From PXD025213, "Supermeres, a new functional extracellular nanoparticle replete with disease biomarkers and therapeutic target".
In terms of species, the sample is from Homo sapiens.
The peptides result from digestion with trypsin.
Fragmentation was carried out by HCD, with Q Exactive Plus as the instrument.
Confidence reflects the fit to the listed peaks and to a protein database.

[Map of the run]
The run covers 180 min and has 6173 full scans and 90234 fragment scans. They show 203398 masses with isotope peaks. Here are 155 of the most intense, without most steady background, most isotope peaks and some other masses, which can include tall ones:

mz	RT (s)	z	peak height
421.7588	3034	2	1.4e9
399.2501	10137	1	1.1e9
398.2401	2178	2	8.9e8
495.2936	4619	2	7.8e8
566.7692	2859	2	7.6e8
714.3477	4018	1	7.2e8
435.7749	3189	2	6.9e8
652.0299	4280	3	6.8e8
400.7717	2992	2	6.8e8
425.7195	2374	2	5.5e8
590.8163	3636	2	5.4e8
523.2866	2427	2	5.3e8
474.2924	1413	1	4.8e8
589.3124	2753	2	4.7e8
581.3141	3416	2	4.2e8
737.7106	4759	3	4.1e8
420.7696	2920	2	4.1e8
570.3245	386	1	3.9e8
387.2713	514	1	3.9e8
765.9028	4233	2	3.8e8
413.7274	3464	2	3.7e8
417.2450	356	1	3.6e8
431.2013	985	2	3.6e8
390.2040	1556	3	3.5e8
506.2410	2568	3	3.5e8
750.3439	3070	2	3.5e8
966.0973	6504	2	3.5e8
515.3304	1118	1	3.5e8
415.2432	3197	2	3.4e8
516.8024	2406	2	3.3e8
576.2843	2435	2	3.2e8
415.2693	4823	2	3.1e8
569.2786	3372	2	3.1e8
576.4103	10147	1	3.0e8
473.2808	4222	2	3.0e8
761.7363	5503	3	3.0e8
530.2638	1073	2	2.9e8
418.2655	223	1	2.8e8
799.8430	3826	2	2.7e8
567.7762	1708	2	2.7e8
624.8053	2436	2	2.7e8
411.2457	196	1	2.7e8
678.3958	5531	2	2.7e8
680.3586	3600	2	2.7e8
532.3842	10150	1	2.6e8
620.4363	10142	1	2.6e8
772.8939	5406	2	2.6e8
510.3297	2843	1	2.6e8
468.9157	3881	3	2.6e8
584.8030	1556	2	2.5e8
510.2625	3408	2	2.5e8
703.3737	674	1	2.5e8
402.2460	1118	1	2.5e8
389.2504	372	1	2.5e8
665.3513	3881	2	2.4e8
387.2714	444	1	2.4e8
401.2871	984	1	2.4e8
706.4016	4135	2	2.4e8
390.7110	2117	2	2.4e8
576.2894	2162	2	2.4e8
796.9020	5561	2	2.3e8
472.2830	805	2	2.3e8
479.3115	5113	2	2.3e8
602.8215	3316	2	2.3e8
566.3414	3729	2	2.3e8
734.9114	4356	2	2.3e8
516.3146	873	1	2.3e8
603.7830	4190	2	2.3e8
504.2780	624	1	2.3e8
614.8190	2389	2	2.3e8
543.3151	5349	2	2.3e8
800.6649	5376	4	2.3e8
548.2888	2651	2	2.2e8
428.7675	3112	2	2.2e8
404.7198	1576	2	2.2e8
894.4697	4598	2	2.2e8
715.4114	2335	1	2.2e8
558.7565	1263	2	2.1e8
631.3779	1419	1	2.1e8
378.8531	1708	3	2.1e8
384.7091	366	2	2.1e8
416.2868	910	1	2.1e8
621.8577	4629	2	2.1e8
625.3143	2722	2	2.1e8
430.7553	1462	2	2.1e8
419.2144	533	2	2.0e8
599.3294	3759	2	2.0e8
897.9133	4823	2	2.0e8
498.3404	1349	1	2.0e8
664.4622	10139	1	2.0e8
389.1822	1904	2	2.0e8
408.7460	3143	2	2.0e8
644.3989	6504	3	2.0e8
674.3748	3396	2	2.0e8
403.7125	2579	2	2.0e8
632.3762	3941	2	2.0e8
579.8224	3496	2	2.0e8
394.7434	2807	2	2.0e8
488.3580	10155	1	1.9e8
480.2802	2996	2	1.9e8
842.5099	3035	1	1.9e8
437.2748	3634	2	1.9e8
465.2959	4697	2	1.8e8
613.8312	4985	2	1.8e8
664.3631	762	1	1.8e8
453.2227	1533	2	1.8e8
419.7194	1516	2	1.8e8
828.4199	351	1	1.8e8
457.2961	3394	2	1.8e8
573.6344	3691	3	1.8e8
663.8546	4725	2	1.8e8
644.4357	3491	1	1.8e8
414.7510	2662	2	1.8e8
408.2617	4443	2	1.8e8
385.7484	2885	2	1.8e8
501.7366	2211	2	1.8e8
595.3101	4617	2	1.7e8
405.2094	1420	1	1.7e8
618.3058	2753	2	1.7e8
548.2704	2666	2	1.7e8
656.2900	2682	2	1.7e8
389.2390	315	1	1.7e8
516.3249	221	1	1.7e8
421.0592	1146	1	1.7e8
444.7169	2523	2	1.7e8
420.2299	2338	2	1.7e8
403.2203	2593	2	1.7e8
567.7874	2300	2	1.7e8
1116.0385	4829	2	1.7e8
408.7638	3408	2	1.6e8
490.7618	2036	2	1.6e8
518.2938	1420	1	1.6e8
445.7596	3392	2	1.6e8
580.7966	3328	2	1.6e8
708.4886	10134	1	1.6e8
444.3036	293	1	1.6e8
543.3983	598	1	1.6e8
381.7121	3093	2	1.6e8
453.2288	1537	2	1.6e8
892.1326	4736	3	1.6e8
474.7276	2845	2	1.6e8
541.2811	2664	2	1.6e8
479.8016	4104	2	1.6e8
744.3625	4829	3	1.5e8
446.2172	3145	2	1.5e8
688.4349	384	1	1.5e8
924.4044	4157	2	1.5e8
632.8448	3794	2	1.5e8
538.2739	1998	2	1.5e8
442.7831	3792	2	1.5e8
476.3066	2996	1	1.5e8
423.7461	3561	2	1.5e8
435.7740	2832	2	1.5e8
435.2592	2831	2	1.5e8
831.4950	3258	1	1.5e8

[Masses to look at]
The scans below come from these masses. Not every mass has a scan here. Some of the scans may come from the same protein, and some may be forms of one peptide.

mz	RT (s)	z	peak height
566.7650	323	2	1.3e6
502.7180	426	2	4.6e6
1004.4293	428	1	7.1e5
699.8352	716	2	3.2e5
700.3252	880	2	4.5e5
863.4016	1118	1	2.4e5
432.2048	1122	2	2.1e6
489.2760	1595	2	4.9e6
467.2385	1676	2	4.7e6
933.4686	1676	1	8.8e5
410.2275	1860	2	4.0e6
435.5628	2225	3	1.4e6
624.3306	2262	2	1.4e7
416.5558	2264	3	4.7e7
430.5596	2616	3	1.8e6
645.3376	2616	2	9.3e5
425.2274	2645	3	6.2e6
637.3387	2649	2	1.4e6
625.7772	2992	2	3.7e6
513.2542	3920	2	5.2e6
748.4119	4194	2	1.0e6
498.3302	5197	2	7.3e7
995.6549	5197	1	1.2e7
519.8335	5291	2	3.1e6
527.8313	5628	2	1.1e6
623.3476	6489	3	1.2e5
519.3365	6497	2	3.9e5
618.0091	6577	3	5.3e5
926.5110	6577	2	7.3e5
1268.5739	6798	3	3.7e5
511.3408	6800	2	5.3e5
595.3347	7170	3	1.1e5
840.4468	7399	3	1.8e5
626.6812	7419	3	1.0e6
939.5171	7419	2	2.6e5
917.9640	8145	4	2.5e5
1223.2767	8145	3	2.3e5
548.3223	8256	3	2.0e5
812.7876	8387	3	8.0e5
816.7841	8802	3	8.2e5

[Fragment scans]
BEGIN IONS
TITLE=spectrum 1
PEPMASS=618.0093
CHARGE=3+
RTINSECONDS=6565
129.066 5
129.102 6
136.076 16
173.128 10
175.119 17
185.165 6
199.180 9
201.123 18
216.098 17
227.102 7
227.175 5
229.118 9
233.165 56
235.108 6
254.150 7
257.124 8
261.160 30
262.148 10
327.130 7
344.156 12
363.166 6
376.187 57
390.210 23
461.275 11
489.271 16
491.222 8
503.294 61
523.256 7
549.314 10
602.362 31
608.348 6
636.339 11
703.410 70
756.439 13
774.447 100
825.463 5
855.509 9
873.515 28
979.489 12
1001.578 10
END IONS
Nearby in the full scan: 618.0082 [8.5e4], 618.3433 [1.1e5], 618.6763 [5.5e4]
Candidate: LFDIFSQQVATVIQSR (near certain)
Source protein: Vacuolar protein sorting-associated protein 35 (VPS35, Q96QK1)
Ions assigned: {"173.13": "int(TV-CO)", "175.12": "y1", "201.12": "int(TV)", "216.10": "int(SQ)", "229.12": "int(DI)", "233.17": "a2", "235.11": "int(FS)", "257.12": "int(QQ)", "261.16": "b2", "262.15": "y2", "344.16": "int(SQQ)", "363.17": "int(FSQ)", "376.19": "b3", "390.21": "y3", "461.28": "a4", "489.27": "b4", "491.22": "int(FSQQ)", "503.29": "y4", "523.26": "int(FDIF)", "602.36": "y5", "608.35": "a5", "636.34": "b5", "703.41": "y6", "756.44": "y7-H2O", "774.45": "y7", "855.51": "y8-H2O", "873.52": "y8", "979.49": "b8", "1001.58": "y9"}

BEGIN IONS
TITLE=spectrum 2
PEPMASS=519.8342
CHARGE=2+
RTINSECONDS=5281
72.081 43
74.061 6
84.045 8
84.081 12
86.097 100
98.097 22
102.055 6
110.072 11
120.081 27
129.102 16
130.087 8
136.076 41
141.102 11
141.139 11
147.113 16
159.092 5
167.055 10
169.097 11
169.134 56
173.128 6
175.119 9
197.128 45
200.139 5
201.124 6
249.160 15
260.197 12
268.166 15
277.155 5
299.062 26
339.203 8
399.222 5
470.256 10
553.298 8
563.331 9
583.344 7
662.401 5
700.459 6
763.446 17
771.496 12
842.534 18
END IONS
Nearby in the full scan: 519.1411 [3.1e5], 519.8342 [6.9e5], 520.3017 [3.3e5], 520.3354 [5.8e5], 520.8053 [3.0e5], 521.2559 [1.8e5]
Candidate: (+26)-VAAAVDLIIK (very likely)
Source protein: Fatty acid synthase (FASN, P49327)
Ions assigned: {"72.08": "immonium V", "84.08": "immonium K-NH3", "86.10": "immonium L/I", "98.10": "a1", "129.10": "y1-H2O", "130.09": "y1-NH3", "147.11": "y1", "169.13": "a2", "197.13": "b2", "260.20": "y2", "268.17": "b3", "339.20": "b4", "399.22": "int(AVDL)", "553.30": "b6", "700.46": "y6", "771.50": "y7", "842.53": "y8"}

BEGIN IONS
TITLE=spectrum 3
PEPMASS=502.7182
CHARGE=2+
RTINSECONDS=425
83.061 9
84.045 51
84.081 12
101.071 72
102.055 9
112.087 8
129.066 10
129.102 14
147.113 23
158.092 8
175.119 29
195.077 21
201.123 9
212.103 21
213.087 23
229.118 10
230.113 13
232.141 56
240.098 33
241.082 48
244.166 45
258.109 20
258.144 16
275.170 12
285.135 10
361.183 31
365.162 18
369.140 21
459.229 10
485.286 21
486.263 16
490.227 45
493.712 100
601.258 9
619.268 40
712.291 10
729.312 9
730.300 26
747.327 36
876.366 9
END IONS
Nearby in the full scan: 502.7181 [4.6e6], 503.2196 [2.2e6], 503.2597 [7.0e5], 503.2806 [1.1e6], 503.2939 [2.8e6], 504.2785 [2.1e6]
Candidate: QEQEEEGR (near certain)
Source protein: Cytosolic acyl coenzyme A thioester hydrolase (ACOT7, O00154)
Ions assigned: {"84.05": "immonium E-H2O", "101.07": "a1", "102.06": "immonium E", "112.09": "immonium R-NH3", "158.09": "y1-NH3", "175.12": "y1", "230.11": "a2", "232.14": "y2", "240.10": "b2-H2O", "241.08": "b2-NH3", "258.11": "b2", "361.18": "y3", "365.16": "y6-H2O 2+", "369.14": "b3-NH3", "490.23": "y4", "493.71": "parent-H2O 2+", "601.26": "y5-H2O", "619.27": "y5", "729.31": "y6-H2O", "730.30": "y6-NH3", "747.33": "y6", "876.37": "y7"}

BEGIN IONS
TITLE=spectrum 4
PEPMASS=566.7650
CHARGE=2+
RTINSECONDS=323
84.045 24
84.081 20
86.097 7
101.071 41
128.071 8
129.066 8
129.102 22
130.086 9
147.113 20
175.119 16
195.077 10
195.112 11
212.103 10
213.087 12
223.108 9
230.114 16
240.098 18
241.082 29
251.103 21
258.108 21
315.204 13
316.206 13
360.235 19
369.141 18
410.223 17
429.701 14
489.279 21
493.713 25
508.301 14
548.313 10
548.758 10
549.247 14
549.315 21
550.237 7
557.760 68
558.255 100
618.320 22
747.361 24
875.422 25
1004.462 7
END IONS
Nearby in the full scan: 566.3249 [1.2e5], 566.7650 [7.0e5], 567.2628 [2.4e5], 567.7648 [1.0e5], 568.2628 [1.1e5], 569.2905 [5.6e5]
Compared with scan 3, the neutral mass is about 128.09 Da heavier. Shared peaks include scan 3's b2. Shifted by that mass: that scan's y2 to 360.24 (y3 here), y3 to 489.28 (y4 here), y4 to 618.32 (y5 here), y5 to 747.36 (y6 here), y6 to 875.42 (y7 here).
Candidate: QEQEEEGRK (near certain)
Source protein: Cytosolic acyl coenzyme A thioester hydrolase (ACOT7, O00154)
Ions assigned: {"84.05": "immonium E-H2O", "84.08": "immonium K-NH3", "101.07": "a1", "129.10": "y1-H2O", "130.09": "y1-NH3", "147.11": "y1", "230.11": "a2", "240.10": "b2-H2O", "241.08": "b2-NH3", "258.11": "b2", "360.24": "y3", "369.14": "b3-NH3", "429.70": "y7-NH3 2+", "489.28": "y4", "493.71": "b8 2+", "557.76": "parent-H2O 2+", "558.26": "parent-NH3 2+", "618.32": "y5", "747.36": "y6", "875.42": "y7", "1004.46": "y8"}

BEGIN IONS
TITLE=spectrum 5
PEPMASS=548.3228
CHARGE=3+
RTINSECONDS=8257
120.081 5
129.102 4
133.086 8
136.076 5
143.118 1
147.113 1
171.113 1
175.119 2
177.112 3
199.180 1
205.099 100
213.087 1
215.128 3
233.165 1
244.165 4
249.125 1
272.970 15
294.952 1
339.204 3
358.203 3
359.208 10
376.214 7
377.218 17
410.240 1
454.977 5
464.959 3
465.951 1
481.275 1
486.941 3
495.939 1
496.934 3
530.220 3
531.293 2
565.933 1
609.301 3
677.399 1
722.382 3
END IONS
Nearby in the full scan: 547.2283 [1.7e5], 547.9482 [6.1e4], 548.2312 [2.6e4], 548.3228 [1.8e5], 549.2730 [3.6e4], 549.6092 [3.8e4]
Candidate: (+26)-AQLAAITLIIGTFER (toss-up)
Source protein: Vacuolar protein sorting-associated protein 35 (VPS35, Q96QK1), if the peptide is right
Ions assigned: {"120.08": "immonium F", "175.12": "y1", "339.20": "b3", "410.24": "b4", "481.28": "b5", "609.30": "y5", "677.40": "b7-H2O", "722.38": "y6"}

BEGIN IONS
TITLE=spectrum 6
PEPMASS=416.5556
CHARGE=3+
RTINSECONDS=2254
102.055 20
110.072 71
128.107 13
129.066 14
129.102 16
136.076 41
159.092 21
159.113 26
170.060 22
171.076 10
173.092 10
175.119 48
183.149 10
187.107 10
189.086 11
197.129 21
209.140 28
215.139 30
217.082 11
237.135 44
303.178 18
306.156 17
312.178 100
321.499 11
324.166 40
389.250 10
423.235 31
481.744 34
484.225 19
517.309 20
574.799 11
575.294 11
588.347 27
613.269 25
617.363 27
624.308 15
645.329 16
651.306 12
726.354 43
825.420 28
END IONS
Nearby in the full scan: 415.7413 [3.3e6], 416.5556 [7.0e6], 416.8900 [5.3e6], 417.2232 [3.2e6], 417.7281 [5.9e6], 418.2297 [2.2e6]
Candidate: VSVHVIEGDHR (near certain)
Source protein: Fatty acid synthase (FASN, P49327)
Ions assigned: {"102.06": "immonium E", "110.07": "immonium H", "159.11": "a2", "175.12": "y1", "187.11": "b2", "209.14": "int(VH-CO)", "237.14": "int(VH)", "306.16": "int(SVH-H2O)", "312.18": "y2", "321.50": "y8 3+", "324.17": "int(SVH)", "423.24": "b4", "481.74": "y8 2+", "484.23": "y4", "574.80": "y10 2+", "613.27": "y5", "726.35": "y6", "825.42": "y7"}

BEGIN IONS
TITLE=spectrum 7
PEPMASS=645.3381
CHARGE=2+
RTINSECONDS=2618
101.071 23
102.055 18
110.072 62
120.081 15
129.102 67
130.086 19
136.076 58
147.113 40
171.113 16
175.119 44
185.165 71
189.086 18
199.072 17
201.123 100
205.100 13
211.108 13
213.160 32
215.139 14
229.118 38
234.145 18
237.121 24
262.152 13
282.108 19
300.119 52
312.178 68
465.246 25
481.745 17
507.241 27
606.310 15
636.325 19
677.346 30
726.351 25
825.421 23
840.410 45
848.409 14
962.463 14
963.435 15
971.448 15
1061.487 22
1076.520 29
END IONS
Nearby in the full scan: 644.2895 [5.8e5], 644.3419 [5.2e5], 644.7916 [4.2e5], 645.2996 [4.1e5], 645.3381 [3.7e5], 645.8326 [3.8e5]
Against scan 6, the neutral mass is about 42.02 Da heavier. Shared peaks include scan 6's y1, y2, y6, y7 and y8 2+. Shifted by that mass: that scan's b2 to 229.12, b4 to 465.25.
Candidate: (ac)-VSVHVIEGDHR (very likely)
Source protein: Fatty acid synthase (FASN, P49327)
Ions assigned: {"102.06": "immonium E", "110.07": "immonium H", "175.12": "y1", "201.12": "a2", "211.11": "b2-H2O", "229.12": "b2", "312.18": "y2", "465.25": "b4", "481.75": "y8 2+", "636.33": "parent-H2O 2+", "726.35": "y6", "825.42": "y7"}

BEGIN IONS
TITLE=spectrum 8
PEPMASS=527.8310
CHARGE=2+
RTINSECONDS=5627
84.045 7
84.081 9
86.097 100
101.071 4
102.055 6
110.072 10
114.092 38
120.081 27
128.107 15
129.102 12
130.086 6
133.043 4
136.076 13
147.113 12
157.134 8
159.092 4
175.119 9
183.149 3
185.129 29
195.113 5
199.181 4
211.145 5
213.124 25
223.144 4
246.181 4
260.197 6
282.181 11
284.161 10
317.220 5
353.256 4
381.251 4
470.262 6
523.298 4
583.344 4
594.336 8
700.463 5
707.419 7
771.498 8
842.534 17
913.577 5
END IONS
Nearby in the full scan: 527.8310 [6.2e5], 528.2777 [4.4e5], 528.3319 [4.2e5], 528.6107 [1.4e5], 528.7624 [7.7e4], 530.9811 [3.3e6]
Relative to scan 2, the neutral mass is about 15.99 Da heavier. Recurring here: that scan's y1, y2, y6, y7 and y8. Shifted by that mass: scan 2's b2 to 213.12, b3 to 284.16.
Candidate: (ac)-VAAAVDLIIK (very likely)
Source protein: Fatty acid synthase (FASN, P49327)
Ions assigned: {"84.08": "immonium K-NH3", "86.10": "immonium L/I", "114.09": "a1", "129.10": "y1-H2O", "130.09": "y1-NH3", "147.11": "y1", "185.13": "a2", "195.11": "b2-H2O", "213.12": "b2", "260.20": "y2", "284.16": "b3", "700.46": "y6", "771.50": "y7", "842.53": "y8", "913.58": "y9"}

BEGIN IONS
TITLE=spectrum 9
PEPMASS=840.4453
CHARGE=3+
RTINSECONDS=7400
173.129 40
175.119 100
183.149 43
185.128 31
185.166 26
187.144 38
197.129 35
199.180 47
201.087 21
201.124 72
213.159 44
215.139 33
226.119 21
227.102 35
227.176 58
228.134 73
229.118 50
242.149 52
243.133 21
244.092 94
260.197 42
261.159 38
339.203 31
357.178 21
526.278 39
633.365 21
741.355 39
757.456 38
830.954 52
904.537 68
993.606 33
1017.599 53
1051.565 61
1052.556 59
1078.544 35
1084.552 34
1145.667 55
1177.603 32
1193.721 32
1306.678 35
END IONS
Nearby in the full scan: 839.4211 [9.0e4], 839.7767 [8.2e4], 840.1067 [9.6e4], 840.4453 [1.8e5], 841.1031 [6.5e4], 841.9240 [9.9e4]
Candidate: IANQC(cam)M(ox)DPSLQVQLFIEILNR as its M+1 isotope (likely); alternatively IAN(deam)QC(cam)M(ox)DPSLQVQLFIEILNR (long shot)
Source protein: Vacuolar protein sorting-associated protein 35 (VPS35, Q96QK1)
Ions assigned, assuming the first: {"175.12": "y1", "185.13": "b2", "757.46": "y6", "1145.67": "y9"}

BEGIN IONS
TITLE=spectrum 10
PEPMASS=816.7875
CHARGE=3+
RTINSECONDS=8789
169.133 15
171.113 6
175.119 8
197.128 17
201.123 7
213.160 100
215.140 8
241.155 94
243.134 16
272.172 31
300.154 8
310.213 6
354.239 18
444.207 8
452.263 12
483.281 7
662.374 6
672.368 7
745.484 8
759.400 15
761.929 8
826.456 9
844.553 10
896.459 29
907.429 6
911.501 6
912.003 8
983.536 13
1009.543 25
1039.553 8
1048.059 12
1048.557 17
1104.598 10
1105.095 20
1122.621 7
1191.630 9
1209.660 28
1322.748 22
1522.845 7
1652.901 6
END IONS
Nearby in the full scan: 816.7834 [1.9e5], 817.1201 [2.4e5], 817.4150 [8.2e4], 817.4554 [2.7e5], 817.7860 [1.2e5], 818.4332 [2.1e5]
Candidate: (+26)-TLLEGSGLESIISIIHSSLAEPR (likely)
Source protein: Fatty acid synthase (FASN, P49327), if the peptide is right
Ions assigned: {"171.11": "int(GL)", "175.12": "y1", "201.12": "int(SI)", "213.16": "a2", "215.14": "int(LE-CO)", "241.16": "b2", "243.13": "int(LE)", "272.17": "y2", "300.15": "int(LEG)", "354.24": "b3", "483.28": "b4", "672.37": "y6", "759.40": "y7", "761.93": "y14 2+", "826.46": "y15 2+", "896.46": "y8", "911.50": "y17 2+", "912.00": "y17 2+ iso1", "983.54": "y19 2+", "1009.54": "y9", "1048.06": "y20 2+", "1048.56": "y20 2+ iso1", "1104.60": "y21 2+", "1105.10": "y21 2+ iso1", "1122.62": "y10", "1209.66": "y11", "1322.75": "y12"}

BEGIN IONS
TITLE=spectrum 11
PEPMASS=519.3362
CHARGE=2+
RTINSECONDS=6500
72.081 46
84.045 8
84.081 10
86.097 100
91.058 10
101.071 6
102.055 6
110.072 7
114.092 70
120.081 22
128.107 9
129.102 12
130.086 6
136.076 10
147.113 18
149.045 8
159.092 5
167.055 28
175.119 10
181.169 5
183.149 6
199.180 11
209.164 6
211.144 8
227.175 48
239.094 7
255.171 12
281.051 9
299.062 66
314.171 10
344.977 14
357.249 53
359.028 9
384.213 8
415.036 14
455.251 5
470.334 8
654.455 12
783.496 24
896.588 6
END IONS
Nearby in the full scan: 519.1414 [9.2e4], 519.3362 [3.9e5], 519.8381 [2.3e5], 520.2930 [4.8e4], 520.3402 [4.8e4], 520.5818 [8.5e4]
Candidate: (ac)-VLEALLPLK (very likely)
Source protein: Fatty acid synthase (FASN, P49327)
Ions assigned: {"72.08": "immonium V", "84.05": "immonium E-H2O", "84.08": "immonium K-NH3", "86.10": "immonium L/I", "102.06": "immonium E", "114.09": "a1", "129.10": "y1-H2O", "130.09": "y1-NH3", "147.11": "y1", "183.15": "int(LP-CO)", "211.14": "int(LP)", "227.18": "a2", "255.17": "b2", "314.17": "int(LEA)", "357.25": "y3", "384.21": "b3", "455.25": "b4", "470.33": "y4", "654.46": "y6", "783.50": "y7", "896.59": "y8"}

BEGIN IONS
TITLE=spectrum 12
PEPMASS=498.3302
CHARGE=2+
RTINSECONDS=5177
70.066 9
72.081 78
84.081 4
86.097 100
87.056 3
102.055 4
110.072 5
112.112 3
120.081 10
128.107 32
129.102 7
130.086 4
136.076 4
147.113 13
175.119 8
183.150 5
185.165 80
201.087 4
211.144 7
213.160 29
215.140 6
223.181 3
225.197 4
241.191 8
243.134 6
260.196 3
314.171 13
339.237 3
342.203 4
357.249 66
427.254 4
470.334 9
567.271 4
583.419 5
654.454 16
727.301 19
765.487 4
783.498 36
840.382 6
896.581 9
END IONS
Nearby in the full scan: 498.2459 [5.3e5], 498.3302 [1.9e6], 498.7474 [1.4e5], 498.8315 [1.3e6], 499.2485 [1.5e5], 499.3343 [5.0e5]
Relative to scan 11, this peptide measures about 42.01 Da lighter. Shared peaks include scan 11's y1, y3, y4, y6, y7 and y8. Moved by the same mass: scan 11's b2 to 213.16, b3 to 342.20.
Candidate: VLEALLPLK (near certain)
Source protein: Fatty acid synthase (FASN, P49327)
Ions assigned: {"70.07": "immonium P", "72.08": "immonium V", "84.08": "immonium K-NH3", "86.10": "immonium L/I", "102.06": "immonium E", "129.10": "y1-H2O", "130.09": "y1-NH3", "147.11": "y1", "183.15": "int(LP-CO)", "185.17": "a2", "201.09": "int(EA)", "211.14": "int(LP)", "213.16": "b2", "215.14": "int(LE-CO)", "243.13": "int(LE)", "260.20": "y2", "314.17": "int(LEA)", "339.24": "y3-H2O", "342.20": "b3", "357.25": "y3", "427.25": "int(LEAL)", "470.33": "y4", "583.42": "y5", "654.45": "y6", "765.49": "y7-H2O", "783.50": "y7", "896.58": "y8"}

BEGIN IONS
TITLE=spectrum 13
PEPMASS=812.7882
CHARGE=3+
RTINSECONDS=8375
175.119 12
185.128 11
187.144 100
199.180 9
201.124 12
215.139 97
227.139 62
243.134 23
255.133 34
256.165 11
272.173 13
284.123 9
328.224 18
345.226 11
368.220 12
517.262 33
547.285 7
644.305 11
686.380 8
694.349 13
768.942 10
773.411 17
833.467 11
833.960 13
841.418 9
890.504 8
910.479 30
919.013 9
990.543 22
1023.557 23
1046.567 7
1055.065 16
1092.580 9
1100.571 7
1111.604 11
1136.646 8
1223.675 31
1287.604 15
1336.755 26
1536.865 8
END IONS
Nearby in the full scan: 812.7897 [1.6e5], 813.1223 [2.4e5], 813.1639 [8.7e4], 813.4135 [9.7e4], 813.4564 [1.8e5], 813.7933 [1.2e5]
Candidate: TLLEGSGLESIISIIHSSLAE(me)PR (very likely)
Source protein: Fatty acid synthase (FASN, P49327)
Ions assigned: {"175.12": "y1", "185.13": "int(LA)", "187.14": "a2", "201.12": "int(SI)", "215.14": "b2", "243.13": "int(LE)", "272.17": "y2", "328.22": "b3", "686.38": "y6", "768.94": "y14 2+", "773.41": "y7", "833.47": "y15 2+", "910.48": "y8", "990.54": "y19 2+", "1023.56": "y9", "1055.07": "y20 2+", "1100.57": "b11", "1111.60": "y21 2+", "1136.65": "y10", "1223.68": "y11", "1336.76": "y12", "1536.87": "y14"}

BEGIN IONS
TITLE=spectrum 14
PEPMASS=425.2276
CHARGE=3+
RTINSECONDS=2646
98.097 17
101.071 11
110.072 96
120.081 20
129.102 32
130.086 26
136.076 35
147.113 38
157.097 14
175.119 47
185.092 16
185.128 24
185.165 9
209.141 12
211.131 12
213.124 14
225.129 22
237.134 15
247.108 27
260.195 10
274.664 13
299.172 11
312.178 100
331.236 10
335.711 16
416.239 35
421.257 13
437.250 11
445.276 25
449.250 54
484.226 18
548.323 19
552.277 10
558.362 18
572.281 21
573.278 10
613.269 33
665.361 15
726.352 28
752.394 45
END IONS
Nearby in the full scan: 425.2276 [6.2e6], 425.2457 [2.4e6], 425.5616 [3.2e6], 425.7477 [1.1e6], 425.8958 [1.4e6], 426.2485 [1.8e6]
Against scan 6, this peptide measures about 26.02 Da heavier. Shared peaks include that scan's y1, y2, y4, y5 and y6. Moved by the same mass: scan 6's b2 to 213.12, b4 to 449.25.
Candidate: (+26)-VSVHVIEGDHR (very likely)
Source protein: Fatty acid synthase (FASN, P49327)
Ions assigned: {"98.10": "a1", "110.07": "immonium H", "175.12": "y1", "185.13": "a2", "209.14": "int(VH-CO)", "213.12": "b2", "225.13": "b4 2+", "237.13": "int(VH)", "274.66": "b5 2+", "312.18": "y2", "421.26": "a4", "449.25": "b4", "484.23": "y4", "548.32": "b5", "613.27": "y5", "726.35": "y6"}

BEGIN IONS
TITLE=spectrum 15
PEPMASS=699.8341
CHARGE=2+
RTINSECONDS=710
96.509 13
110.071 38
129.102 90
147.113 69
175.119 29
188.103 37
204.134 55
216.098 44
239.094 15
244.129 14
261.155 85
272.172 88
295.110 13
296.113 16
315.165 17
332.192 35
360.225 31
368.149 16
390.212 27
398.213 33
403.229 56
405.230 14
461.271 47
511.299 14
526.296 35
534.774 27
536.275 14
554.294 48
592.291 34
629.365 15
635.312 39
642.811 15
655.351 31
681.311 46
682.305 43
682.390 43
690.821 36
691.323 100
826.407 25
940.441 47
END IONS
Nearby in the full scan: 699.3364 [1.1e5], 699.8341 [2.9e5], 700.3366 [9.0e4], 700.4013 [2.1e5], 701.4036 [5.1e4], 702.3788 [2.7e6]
Candidate: NTDKNGEELHGGK (near certain)
Source protein: Vacuolar protein sorting-associated protein 35 (VPS35, Q96QK1)
Ions assigned: {"110.07": "immonium H", "129.10": "y1-H2O", "147.11": "y1", "188.10": "a2", "204.13": "y2", "216.10": "b2", "244.13": "y3-NH3", "261.16": "y3", "398.21": "y4", "511.30": "y5", "534.77": "y10 2+", "592.29": "y11 2+", "642.81": "y12 2+", "690.82": "parent-H2O 2+", "691.32": "parent-NH3 2+", "826.41": "y8", "940.44": "y9"}

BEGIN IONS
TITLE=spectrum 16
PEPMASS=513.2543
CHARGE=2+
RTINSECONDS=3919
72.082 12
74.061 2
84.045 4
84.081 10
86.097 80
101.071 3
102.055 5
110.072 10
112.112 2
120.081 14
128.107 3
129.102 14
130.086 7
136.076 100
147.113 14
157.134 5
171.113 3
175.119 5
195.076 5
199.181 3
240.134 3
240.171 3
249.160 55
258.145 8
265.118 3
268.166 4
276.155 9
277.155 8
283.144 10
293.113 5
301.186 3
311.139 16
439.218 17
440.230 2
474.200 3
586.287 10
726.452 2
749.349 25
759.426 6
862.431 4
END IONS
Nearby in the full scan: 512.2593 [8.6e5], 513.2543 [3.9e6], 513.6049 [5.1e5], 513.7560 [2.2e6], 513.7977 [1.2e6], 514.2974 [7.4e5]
Candidate: YIYFYEK (near certain)
Source protein: Vacuolar protein sorting-associated protein 35 (VPS35, Q96QK1)
Ions assigned: {"84.05": "immonium E-H2O", "84.08": "immonium K-NH3", "86.10": "immonium L/I", "102.06": "immonium E", "120.08": "immonium F", "129.10": "y1-H2O", "130.09": "y1-NH3", "136.08": "immonium Y", "147.11": "y1", "249.16": "a2", "258.15": "y2-H2O", "265.12": "int(YE-CO)", "276.16": "y2", "277.16": "b2", "283.14": "int(YF-CO)", "293.11": "int(YE)", "311.14": "int(YF)", "439.22": "y3", "474.20": "int(YFY)", "586.29": "y4", "749.35": "y5", "862.43": "y6"}

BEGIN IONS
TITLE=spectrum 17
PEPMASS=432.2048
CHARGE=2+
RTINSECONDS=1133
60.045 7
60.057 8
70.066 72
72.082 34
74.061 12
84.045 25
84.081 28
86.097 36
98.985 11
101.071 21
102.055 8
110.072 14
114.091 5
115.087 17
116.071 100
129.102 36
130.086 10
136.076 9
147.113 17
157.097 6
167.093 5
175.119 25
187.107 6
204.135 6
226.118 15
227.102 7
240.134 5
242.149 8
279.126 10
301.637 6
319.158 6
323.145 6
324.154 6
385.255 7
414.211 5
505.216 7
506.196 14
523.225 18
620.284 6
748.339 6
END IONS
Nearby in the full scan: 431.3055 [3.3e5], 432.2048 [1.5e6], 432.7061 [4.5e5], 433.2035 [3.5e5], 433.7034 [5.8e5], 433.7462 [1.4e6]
Candidate: QGHAEPQP (very likely)
Source protein: Cytosolic acyl coenzyme A thioester hydrolase (ACOT7, O00154)
Ions assigned: {"70.07": "immonium P", "84.05": "immonium E-H2O", "101.07": "a1", "102.06": "immonium E", "110.07": "immonium H", "116.07": "y1", "226.12": "y2-H2O", "227.10": "y2-NH3", "301.64": "b6-H2O 2+", "323.15": "b3", "324.15": "y3-NH3", "505.22": "b5-H2O", "506.20": "b5-NH3", "523.23": "b5", "620.28": "b6", "748.34": "b7"}

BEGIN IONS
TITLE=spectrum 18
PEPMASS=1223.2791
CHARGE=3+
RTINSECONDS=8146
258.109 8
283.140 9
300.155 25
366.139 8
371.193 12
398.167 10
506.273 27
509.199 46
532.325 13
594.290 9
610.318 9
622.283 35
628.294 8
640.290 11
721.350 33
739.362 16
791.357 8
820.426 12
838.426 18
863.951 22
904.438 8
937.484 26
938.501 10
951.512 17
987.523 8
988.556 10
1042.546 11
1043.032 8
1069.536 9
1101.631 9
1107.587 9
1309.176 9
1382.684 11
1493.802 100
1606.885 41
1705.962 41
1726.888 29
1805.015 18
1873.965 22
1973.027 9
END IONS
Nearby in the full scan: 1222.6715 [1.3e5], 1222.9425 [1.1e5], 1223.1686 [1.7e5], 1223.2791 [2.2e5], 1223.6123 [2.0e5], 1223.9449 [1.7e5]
Candidate: DALAQEYLM(ox)EC(cam)IIQVFPDEFHLQTLNPFLR as its M+1 isotope (likely)
Source protein: Vacuolar protein sorting-associated protein 35 (VPS35, Q96QK1), if the peptide is right
Ions assigned: {"300.16": "b3", "371.19": "b4", "532.33": "y4", "628.29": "b6", "791.36": "b7", "863.95": "y14 2+", "904.44": "b8", "937.48": "y15 2+", "988.56": "y8", "1101.63": "y9", "1107.59": "y18 2+", "1726.89": "y14", "1873.97": "y15", "1973.03": "y16"}

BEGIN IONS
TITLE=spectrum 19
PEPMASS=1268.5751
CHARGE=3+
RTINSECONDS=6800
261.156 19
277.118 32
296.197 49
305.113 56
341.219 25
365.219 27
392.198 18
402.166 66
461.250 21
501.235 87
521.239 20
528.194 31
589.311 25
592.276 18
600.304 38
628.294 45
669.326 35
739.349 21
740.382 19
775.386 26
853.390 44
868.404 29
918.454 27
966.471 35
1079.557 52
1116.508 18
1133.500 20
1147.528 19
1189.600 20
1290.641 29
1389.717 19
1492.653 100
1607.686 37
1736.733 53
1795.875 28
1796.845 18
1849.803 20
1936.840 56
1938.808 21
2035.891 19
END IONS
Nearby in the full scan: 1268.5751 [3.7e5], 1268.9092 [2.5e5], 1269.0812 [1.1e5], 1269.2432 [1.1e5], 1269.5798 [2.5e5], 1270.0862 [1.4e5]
Candidate: NILPDEGEPTDEETTGDISDSM(ox)DFVLLNFAEMNK as its M+1 isotope (very likely)
Source protein: Vacuolar protein sorting-associated protein 35 (VPS35, Q96QK1)
Ions assigned: {"261.16": "y2", "341.22": "b3", "392.20": "y3", "521.24": "y4", "528.19": "int(PDEGE)", "592.28": "y5", "853.39": "y7", "868.40": "b8", "966.47": "y8", "1079.56": "y9"}

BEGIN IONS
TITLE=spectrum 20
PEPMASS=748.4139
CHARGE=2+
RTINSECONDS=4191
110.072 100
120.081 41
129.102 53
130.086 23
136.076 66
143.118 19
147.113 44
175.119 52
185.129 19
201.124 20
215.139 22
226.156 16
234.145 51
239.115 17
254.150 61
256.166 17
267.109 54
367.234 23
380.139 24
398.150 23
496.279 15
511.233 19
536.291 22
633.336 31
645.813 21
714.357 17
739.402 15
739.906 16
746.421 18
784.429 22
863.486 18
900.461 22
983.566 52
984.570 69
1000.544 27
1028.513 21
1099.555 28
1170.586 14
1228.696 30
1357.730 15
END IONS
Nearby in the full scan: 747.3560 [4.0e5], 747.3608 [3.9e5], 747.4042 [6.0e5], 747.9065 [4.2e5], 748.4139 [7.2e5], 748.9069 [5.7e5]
Candidate: (+26)-LNLEHIATSSAVSK (very likely)
Source protein: Vacuolar protein sorting-associated protein 35 (VPS35, Q96QK1)
Ions assigned: {"110.07": "immonium H", "129.10": "y1-H2O", "130.09": "y1-NH3", "147.11": "y1", "226.16": "a2", "234.15": "y2", "254.15": "b2", "367.23": "b3", "496.28": "b4", "633.34": "b5", "739.40": "parent-H2O 2+", "739.91": "parent-H2O 2+ iso1", "746.42": "b6", "863.49": "y9", "1000.54": "y10"}

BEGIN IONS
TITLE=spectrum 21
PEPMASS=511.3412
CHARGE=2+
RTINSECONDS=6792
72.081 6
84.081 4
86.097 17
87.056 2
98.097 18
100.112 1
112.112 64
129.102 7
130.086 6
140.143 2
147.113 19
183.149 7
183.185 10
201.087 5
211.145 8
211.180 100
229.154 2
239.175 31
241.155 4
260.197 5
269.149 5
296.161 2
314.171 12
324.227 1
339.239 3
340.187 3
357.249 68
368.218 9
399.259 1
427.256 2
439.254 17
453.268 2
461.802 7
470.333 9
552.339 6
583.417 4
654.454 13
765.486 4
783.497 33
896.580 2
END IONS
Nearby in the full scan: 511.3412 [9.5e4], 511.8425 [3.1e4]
Compared with scan 12, the neutral mass is about 26.02 Da heavier. Recurring here: that scan's y1, y2, y3, y4, y5, y6, y7 and y8. Moved by the same mass: that scan's b2 to 239.18, b3 to 368.22.
Candidate: (+26)-VLEALLPLK (very likely)
Source protein: Fatty acid synthase (FASN, P49327)
Ions assigned: {"72.08": "immonium V", "84.08": "immonium K-NH3", "86.10": "immonium L/I", "98.10": "a1", "129.10": "y1-H2O", "130.09": "y1-NH3", "147.11": "y1", "183.15": "int(LP-CO)", "201.09": "int(EA)", "211.15": "int(LP)", "211.18": "a2", "239.18": "b2", "260.20": "y2", "296.16": "int(LEA-H2O)", "314.17": "int(LEA)", "324.23": "int(LLP)", "339.24": "y3-H2O", "357.25": "y3", "368.22": "b3", "427.26": "int(LEAL)", "439.25": "b4", "470.33": "y4", "552.34": "b5", "583.42": "y5", "654.45": "y6", "765.49": "y7-H2O", "783.50": "y7", "896.58": "y8"}

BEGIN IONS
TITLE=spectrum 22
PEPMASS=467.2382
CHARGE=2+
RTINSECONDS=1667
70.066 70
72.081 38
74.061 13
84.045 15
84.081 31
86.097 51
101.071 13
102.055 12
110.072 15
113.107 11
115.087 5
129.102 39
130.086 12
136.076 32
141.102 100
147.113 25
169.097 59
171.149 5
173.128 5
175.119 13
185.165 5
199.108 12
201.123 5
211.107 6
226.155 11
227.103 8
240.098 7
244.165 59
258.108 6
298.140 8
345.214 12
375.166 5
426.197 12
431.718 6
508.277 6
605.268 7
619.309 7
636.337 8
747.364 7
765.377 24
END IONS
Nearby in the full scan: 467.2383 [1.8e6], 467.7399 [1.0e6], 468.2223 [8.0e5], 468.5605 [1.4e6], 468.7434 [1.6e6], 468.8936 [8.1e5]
Candidate: (+26)-AAEQYTPK (very likely)
Source protein: Fatty acid synthase (FASN, P49327)
Ions assigned: {"70.07": "immonium P", "74.06": "immonium T", "84.05": "immonium E-H2O", "84.08": "immonium K-NH3", "101.07": "immonium Q", "102.06": "immonium E", "129.10": "y1-H2O", "130.09": "y1-NH3", "136.08": "immonium Y", "141.10": "a2", "147.11": "y1", "169.10": "b2", "199.11": "int(TP)", "226.16": "y2-H2O", "240.10": "int(EQ-H2O)", "244.17": "y2", "258.11": "int(EQ)", "298.14": "b3", "345.21": "y3", "426.20": "b4", "508.28": "y4", "619.31": "y5-NH3", "636.34": "y5", "747.36": "y6-H2O", "765.38": "y6"}

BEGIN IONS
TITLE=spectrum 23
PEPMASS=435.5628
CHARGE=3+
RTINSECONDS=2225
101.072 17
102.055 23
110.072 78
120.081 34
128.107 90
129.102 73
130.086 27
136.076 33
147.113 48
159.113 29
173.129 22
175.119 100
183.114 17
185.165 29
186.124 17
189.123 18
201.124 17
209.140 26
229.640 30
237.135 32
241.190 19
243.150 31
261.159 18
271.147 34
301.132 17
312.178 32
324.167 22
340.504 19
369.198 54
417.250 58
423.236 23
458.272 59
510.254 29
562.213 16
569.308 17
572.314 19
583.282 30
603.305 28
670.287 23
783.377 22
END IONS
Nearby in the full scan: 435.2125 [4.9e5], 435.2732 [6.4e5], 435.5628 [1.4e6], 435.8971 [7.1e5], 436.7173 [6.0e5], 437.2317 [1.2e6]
Relative to scan 6, this peptide measures about 57.02 Da heavier. The peaks in common include scan 6's b4 and y1. Shifted by that mass, divided by the ion's charge: that scan's y2 to 369.20, y5 to 670.29, y6 to 783.38, y8 2+ to 510.25, y8 3+ to 340.50.
Candidate: VSVHVIEGDH(cam)R (likely)
Source protein: Fatty acid synthase (FASN, P49327), if the peptide is right
Ions assigned: {"102.06": "immonium E", "110.07": "immonium H", "159.11": "a2", "175.12": "y1", "324.17": "int(SVH)", "340.50": "y8 3+", "369.20": "y2", "423.24": "b4", "510.25": "y8 2+", "603.31": "y10 2+", "670.29": "y5", "783.38": "y6"}

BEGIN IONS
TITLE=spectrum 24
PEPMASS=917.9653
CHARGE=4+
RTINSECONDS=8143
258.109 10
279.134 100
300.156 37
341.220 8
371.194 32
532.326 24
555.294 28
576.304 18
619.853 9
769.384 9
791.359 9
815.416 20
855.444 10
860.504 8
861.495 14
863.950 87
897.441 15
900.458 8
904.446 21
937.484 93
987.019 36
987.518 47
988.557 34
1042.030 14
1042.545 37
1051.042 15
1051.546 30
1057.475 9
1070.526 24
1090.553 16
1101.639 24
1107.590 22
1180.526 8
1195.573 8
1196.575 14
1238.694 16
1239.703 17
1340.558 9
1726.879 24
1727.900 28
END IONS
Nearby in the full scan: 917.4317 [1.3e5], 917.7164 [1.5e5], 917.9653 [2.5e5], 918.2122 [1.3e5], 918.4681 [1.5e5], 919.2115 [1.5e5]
Candidate: DALAQEYLM(ox)EC(cam)IIQVFPDEFHLQTLNPFLR as its M+2 isotope (near certain)
Source protein: Vacuolar protein sorting-associated protein 35 (VPS35, Q96QK1)
Ions assigned: {"258.11": "int(QE)", "300.16": "b3", "341.22": "int(IQV)", "371.19": "b4", "532.33": "y4", "576.30": "y14 3+", "619.85": "y10 2+", "791.36": "b7", "815.42": "y13 2+", "855.44": "y14-NH3 2+", "860.50": "y7", "863.95": "y14 2+", "904.45": "b8", "937.48": "y15 2+", "987.02": "y16 2+", "987.52": "y16 2+ iso1", "988.56": "y8", "1042.03": "y17-H2O 2+", "1042.55": "y17-NH3 2+", "1051.04": "y17 2+", "1051.55": "y17 2+ iso1", "1101.64": "y9", "1107.59": "y18 2+", "1180.53": "b10", "1238.69": "y10", "1239.70": "y10 iso1", "1340.56": "b11", "1726.88": "y14"}

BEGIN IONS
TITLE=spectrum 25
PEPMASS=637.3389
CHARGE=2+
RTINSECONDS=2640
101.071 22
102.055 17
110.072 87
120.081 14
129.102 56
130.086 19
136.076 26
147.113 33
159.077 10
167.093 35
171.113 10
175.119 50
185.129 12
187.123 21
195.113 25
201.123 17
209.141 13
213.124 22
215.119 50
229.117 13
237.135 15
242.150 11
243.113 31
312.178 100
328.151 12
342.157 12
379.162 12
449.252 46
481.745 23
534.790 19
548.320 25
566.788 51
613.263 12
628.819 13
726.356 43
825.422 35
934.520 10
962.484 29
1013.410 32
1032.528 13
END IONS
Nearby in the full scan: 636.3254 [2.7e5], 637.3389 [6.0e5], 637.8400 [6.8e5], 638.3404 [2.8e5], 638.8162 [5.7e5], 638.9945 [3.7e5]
Same neutral mass as scan 14, in a different charge state and at about the same time. The peaks in common include that scan's b2, b4, b5, y1, y2, y5 and y6.
Candidate: (+26)-VSVHVIEGDHR (very likely)
Source protein: Fatty acid synthase (FASN, P49327)
Ions assigned: {"102.06": "immonium E", "110.07": "immonium H", "175.12": "y1", "185.13": "a2", "195.11": "b2-H2O", "209.14": "int(VH-CO)", "213.12": "b2", "237.14": "int(VH)", "312.18": "y2", "449.25": "b4", "548.32": "b5", "613.26": "y5", "628.82": "parent-NH3 2+", "726.36": "y6", "825.42": "y7"}

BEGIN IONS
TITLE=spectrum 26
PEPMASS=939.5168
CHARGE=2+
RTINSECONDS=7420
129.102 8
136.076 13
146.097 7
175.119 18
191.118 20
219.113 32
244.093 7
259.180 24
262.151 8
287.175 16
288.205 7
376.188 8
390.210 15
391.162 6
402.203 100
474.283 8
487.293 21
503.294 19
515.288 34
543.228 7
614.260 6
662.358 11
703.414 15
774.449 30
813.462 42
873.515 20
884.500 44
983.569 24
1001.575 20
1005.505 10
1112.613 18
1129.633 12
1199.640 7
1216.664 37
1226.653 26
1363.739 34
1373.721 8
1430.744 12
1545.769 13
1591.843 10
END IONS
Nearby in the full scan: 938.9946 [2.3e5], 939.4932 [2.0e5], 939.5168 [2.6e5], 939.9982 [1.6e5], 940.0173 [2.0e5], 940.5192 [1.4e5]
Relative to scan 1, the neutral mass is about 26.01 Da heavier. The peaks in common include scan 1's y1, y2, y3, y4, y6, y7, y8 and y9. Shifted by that mass: scan 1's b2 to 287.18, b3 to 402.20, b4 to 515.29, b5 to 662.36, b8 to 1005.51.
Candidate: (+26)-LFDIFSQQVATVIQSR (very likely)
Source protein: Vacuolar protein sorting-associated protein 35 (VPS35, Q96QK1)
Ions assigned: {"175.12": "y1", "259.18": "a2", "262.15": "y2", "287.18": "b2", "376.19": "int(FDI)", "390.21": "y3", "402.20": "b3", "487.29": "a4", "503.29": "y4", "515.29": "b4", "662.36": "b5", "703.41": "y6", "774.45": "y7", "873.52": "y8", "983.57": "y9-H2O", "1001.58": "y9", "1005.51": "b8", "1112.61": "y10-NH3", "1129.63": "y10", "1199.64": "y11-NH3", "1216.66": "y11", "1363.74": "y12", "1591.84": "y14"}

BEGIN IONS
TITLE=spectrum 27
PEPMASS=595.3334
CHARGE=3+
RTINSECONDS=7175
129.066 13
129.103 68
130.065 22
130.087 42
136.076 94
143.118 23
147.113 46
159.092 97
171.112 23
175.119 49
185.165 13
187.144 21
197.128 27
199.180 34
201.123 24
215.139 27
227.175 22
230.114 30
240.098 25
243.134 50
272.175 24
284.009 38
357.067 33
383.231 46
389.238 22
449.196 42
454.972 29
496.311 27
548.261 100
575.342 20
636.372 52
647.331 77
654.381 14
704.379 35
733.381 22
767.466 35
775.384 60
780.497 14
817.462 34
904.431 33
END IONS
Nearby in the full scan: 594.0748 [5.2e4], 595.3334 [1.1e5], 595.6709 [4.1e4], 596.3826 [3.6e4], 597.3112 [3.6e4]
Candidate: (ac)-QIVLTGILEQVVNC(cam)R (very likely)
Source protein: Vacuolar protein sorting-associated protein 35 (VPS35, Q96QK1)
Ions assigned: {"175.12": "y1", "383.23": "b3", "449.20": "y3", "496.31": "b4", "548.26": "y4", "636.37": "b6-H2O", "647.33": "y5", "654.38": "b6", "767.47": "b7", "775.38": "y6", "904.43": "y7"}

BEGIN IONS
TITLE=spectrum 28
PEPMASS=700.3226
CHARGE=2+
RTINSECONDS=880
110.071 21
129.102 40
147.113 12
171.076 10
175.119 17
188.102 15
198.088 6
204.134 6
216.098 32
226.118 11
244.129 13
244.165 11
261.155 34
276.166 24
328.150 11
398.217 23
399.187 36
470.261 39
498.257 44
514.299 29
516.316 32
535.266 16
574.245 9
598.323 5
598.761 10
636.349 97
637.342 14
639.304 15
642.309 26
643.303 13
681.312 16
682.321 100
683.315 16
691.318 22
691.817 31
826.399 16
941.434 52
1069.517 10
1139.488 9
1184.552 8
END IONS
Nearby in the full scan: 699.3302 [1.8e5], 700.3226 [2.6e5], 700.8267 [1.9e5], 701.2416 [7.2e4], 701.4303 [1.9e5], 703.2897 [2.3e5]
Compared with scan 15, the neutral mass is about 0.98 Da heavier. Shared peaks include that scan's b2, y1, y2, y3, y4 and y8. Shifted by that mass, divided by the ion's charge: that scan's y9 to 941.43, y10 2+ to 535.27, y12 2+ to 643.30.
Candidate: NTDKN(deam)GEELHGGK (near certain)
Source protein: Vacuolar protein sorting-associated protein 35 (VPS35, Q96QK1)
Ions assigned: {"110.07": "immonium H", "129.10": "y1-H2O", "147.11": "y1", "188.10": "a2", "198.09": "b2-H2O", "204.13": "y2", "216.10": "b2", "244.13": "y3-NH3", "261.16": "y3", "398.22": "y4", "535.27": "y10 2+", "574.25": "b5", "598.76": "b11 2+", "643.30": "y12 2+", "691.32": "parent-H2O 2+", "691.82": "parent-NH3 2+", "826.40": "y8", "941.43": "y9", "1069.52": "y10", "1139.49": "b10", "1184.55": "y11"}

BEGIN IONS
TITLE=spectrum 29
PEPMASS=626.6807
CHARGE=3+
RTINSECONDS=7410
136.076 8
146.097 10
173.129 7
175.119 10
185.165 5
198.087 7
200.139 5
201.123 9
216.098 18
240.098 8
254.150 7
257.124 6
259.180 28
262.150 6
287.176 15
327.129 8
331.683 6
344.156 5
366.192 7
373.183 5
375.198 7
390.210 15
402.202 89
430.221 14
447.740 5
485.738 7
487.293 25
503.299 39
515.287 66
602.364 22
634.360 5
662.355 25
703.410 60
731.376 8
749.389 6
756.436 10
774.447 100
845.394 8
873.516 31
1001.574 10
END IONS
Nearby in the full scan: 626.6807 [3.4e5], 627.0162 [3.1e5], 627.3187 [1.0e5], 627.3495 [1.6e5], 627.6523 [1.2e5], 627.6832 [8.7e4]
Same neutral mass as scan 26, in a different charge state and at about the same time. The peaks in common include that scan's y1, y2, y3, y4, y6, y7, y8 and y9.
Candidate: (+26)-LFDIFSQQVATVIQSR (very likely)
Source protein: Vacuolar protein sorting-associated protein 35 (VPS35, Q96QK1)
Ions assigned: {"173.13": "int(TV-CO)", "175.12": "y1", "198.09": "int(SQ-H2O)", "201.12": "int(TV)", "216.10": "int(SQ)", "257.12": "int(QQ)", "259.18": "a2", "262.15": "y2", "287.18": "b2", "344.16": "int(SQQ)", "373.18": "y3-NH3", "390.21": "y3", "402.20": "b3", "487.29": "a4", "503.30": "y4", "515.29": "b4", "602.36": "y5", "634.36": "a5", "662.36": "b5", "703.41": "y6", "731.38": "b6-H2O", "749.39": "b6", "756.44": "y7-H2O", "774.45": "y7", "873.52": "y8", "1001.57": "y9"}

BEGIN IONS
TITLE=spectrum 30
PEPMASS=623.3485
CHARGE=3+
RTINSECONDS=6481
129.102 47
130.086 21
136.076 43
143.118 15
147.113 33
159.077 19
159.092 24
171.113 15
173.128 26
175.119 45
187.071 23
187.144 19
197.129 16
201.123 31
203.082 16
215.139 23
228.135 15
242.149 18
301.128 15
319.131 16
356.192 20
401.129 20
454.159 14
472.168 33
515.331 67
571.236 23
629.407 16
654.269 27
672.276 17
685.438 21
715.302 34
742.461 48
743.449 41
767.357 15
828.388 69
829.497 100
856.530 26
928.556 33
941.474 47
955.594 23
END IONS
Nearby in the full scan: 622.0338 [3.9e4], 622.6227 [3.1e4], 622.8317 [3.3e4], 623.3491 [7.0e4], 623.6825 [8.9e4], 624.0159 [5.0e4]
Candidate: (ac)-ENDAVTIQVLNQLIQK (very likely)
Source protein: Vacuolar protein sorting-associated protein 35 (VPS35, Q96QK1)
Ions assigned: {"129.10": "y1-H2O", "130.09": "y1-NH3", "147.11": "y1", "356.19": "int(LNQ)", "401.13": "b3", "454.16": "b4-H2O", "472.17": "b4", "571.24": "b5", "629.41": "y5", "654.27": "b6-H2O", "672.28": "b6", "743.45": "y6", "767.36": "b7-H2O", "856.53": "y7", "955.59": "y8"}

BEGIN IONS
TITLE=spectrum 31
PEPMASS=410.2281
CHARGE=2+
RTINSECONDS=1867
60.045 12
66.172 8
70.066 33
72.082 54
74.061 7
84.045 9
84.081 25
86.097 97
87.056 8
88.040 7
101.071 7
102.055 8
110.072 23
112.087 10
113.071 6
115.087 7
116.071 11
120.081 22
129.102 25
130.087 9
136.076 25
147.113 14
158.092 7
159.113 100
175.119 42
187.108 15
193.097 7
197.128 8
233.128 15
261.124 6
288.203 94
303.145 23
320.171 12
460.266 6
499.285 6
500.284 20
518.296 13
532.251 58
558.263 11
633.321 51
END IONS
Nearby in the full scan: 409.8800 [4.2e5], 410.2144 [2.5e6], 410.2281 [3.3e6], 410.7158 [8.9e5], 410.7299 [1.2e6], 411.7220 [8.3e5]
Candidate: unassigned

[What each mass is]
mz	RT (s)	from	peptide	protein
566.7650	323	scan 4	QEQEEEGRK	ACOT7
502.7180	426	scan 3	QEQEEEGR	ACOT7
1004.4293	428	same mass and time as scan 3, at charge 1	QEQEEEGR	ACOT7
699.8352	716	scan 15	NTDKNGEELHGGK	VPS35
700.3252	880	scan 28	NTDKN(deam)GEELHGGK	VPS35
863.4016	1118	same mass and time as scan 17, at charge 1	QGHAEPQP	ACOT7
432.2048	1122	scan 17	QGHAEPQP	ACOT7
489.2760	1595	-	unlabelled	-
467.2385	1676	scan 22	(+26)-AAEQYTPK	FASN
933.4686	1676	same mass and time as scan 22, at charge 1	(+26)-AAEQYTPK	FASN
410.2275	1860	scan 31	unlabelled	-
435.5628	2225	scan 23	VSVHVIEGDH(cam)R (uncertain)	FASN, if the peptide is right
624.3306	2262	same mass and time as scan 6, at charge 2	VSVHVIEGDHR	FASN
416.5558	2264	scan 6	VSVHVIEGDHR	FASN
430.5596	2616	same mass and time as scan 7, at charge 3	(ac)-VSVHVIEGDHR	FASN
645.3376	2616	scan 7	(ac)-VSVHVIEGDHR	FASN
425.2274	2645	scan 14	(+26)-VSVHVIEGDHR	FASN
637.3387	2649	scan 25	(+26)-VSVHVIEGDHR	FASN
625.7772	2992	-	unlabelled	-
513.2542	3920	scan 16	YIYFYEK	VPS35
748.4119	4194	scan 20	(+26)-LNLEHIATSSAVSK	VPS35
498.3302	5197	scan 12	VLEALLPLK	FASN
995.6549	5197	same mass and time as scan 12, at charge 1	VLEALLPLK	FASN
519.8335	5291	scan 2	(+26)-VAAAVDLIIK	FASN
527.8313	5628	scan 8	(ac)-VAAAVDLIIK	FASN
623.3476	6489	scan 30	(ac)-ENDAVTIQVLNQLIQK	VPS35
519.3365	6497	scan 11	(ac)-VLEALLPLK	FASN
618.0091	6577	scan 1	LFDIFSQQVATVIQSR	VPS35
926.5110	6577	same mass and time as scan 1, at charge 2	LFDIFSQQVATVIQSR	VPS35
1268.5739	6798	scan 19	NILPDEGEPTDEETTGDISDSM(ox)DFVLLNFAEMNK as its M+1 isotope	VPS35
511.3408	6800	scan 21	(+26)-VLEALLPLK	FASN
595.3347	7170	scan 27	(ac)-QIVLTGILEQVVNC(cam)R	VPS35
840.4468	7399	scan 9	IANQC(cam)M(ox)DPSLQVQLFIEILNR as its M+1 isotope (uncertain)	VPS35
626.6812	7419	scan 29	(+26)-LFDIFSQQVATVIQSR	VPS35
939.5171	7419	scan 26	(+26)-LFDIFSQQVATVIQSR	VPS35
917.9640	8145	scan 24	DALAQEYLM(ox)EC(cam)IIQVFPDEFHLQTLNPFLR as its M+2 isotope	VPS35
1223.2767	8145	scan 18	DALAQEYLM(ox)EC(cam)IIQVFPDEFHLQTLNPFLR as its M+1 isotope (uncertain)	VPS35, if the peptide is right
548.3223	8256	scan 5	(+26)-AQLAAITLIIGTFER (only a guess)	VPS35, if the peptide is right
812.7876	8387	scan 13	TLLEGSGLESIISIIHSSLAE(me)PR	FASN
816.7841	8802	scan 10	(+26)-TLLEGSGLESIISIIHSSLAEPR (uncertain)	FASN, if the peptide is right

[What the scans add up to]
- Scans 1, 9, 15, 16, 19, 20, 24, 26, 27, 28, 29 and 30: 9 peptides of Vacuolar protein sorting-associated protein 35 (VPS35, Q96QK1). These scans cover residues 159-192, 240-284, 324-339, 383-396, 682-694 and 706-749 of its 796 residues. Scans 5 and 18 may belong here too.
- Scans 2, 6, 7, 8, 11, 12, 13, 14, 21, 22 and 25: 5 peptides of Fatty acid synthase (FASN, P49327). These scans cover residues 2383-2391, 2397-2406, 2429-2436 and 2472-2505 of its 2511 residues. Scans 10 and 23 may belong here too.
- Scans 3, 4 and 17: 3 peptides of Cytosolic acyl coenzyme A thioester hydrolase (ACOT7, O00154). These scans cover residues 184-192 and 373-380 of its 380 residues.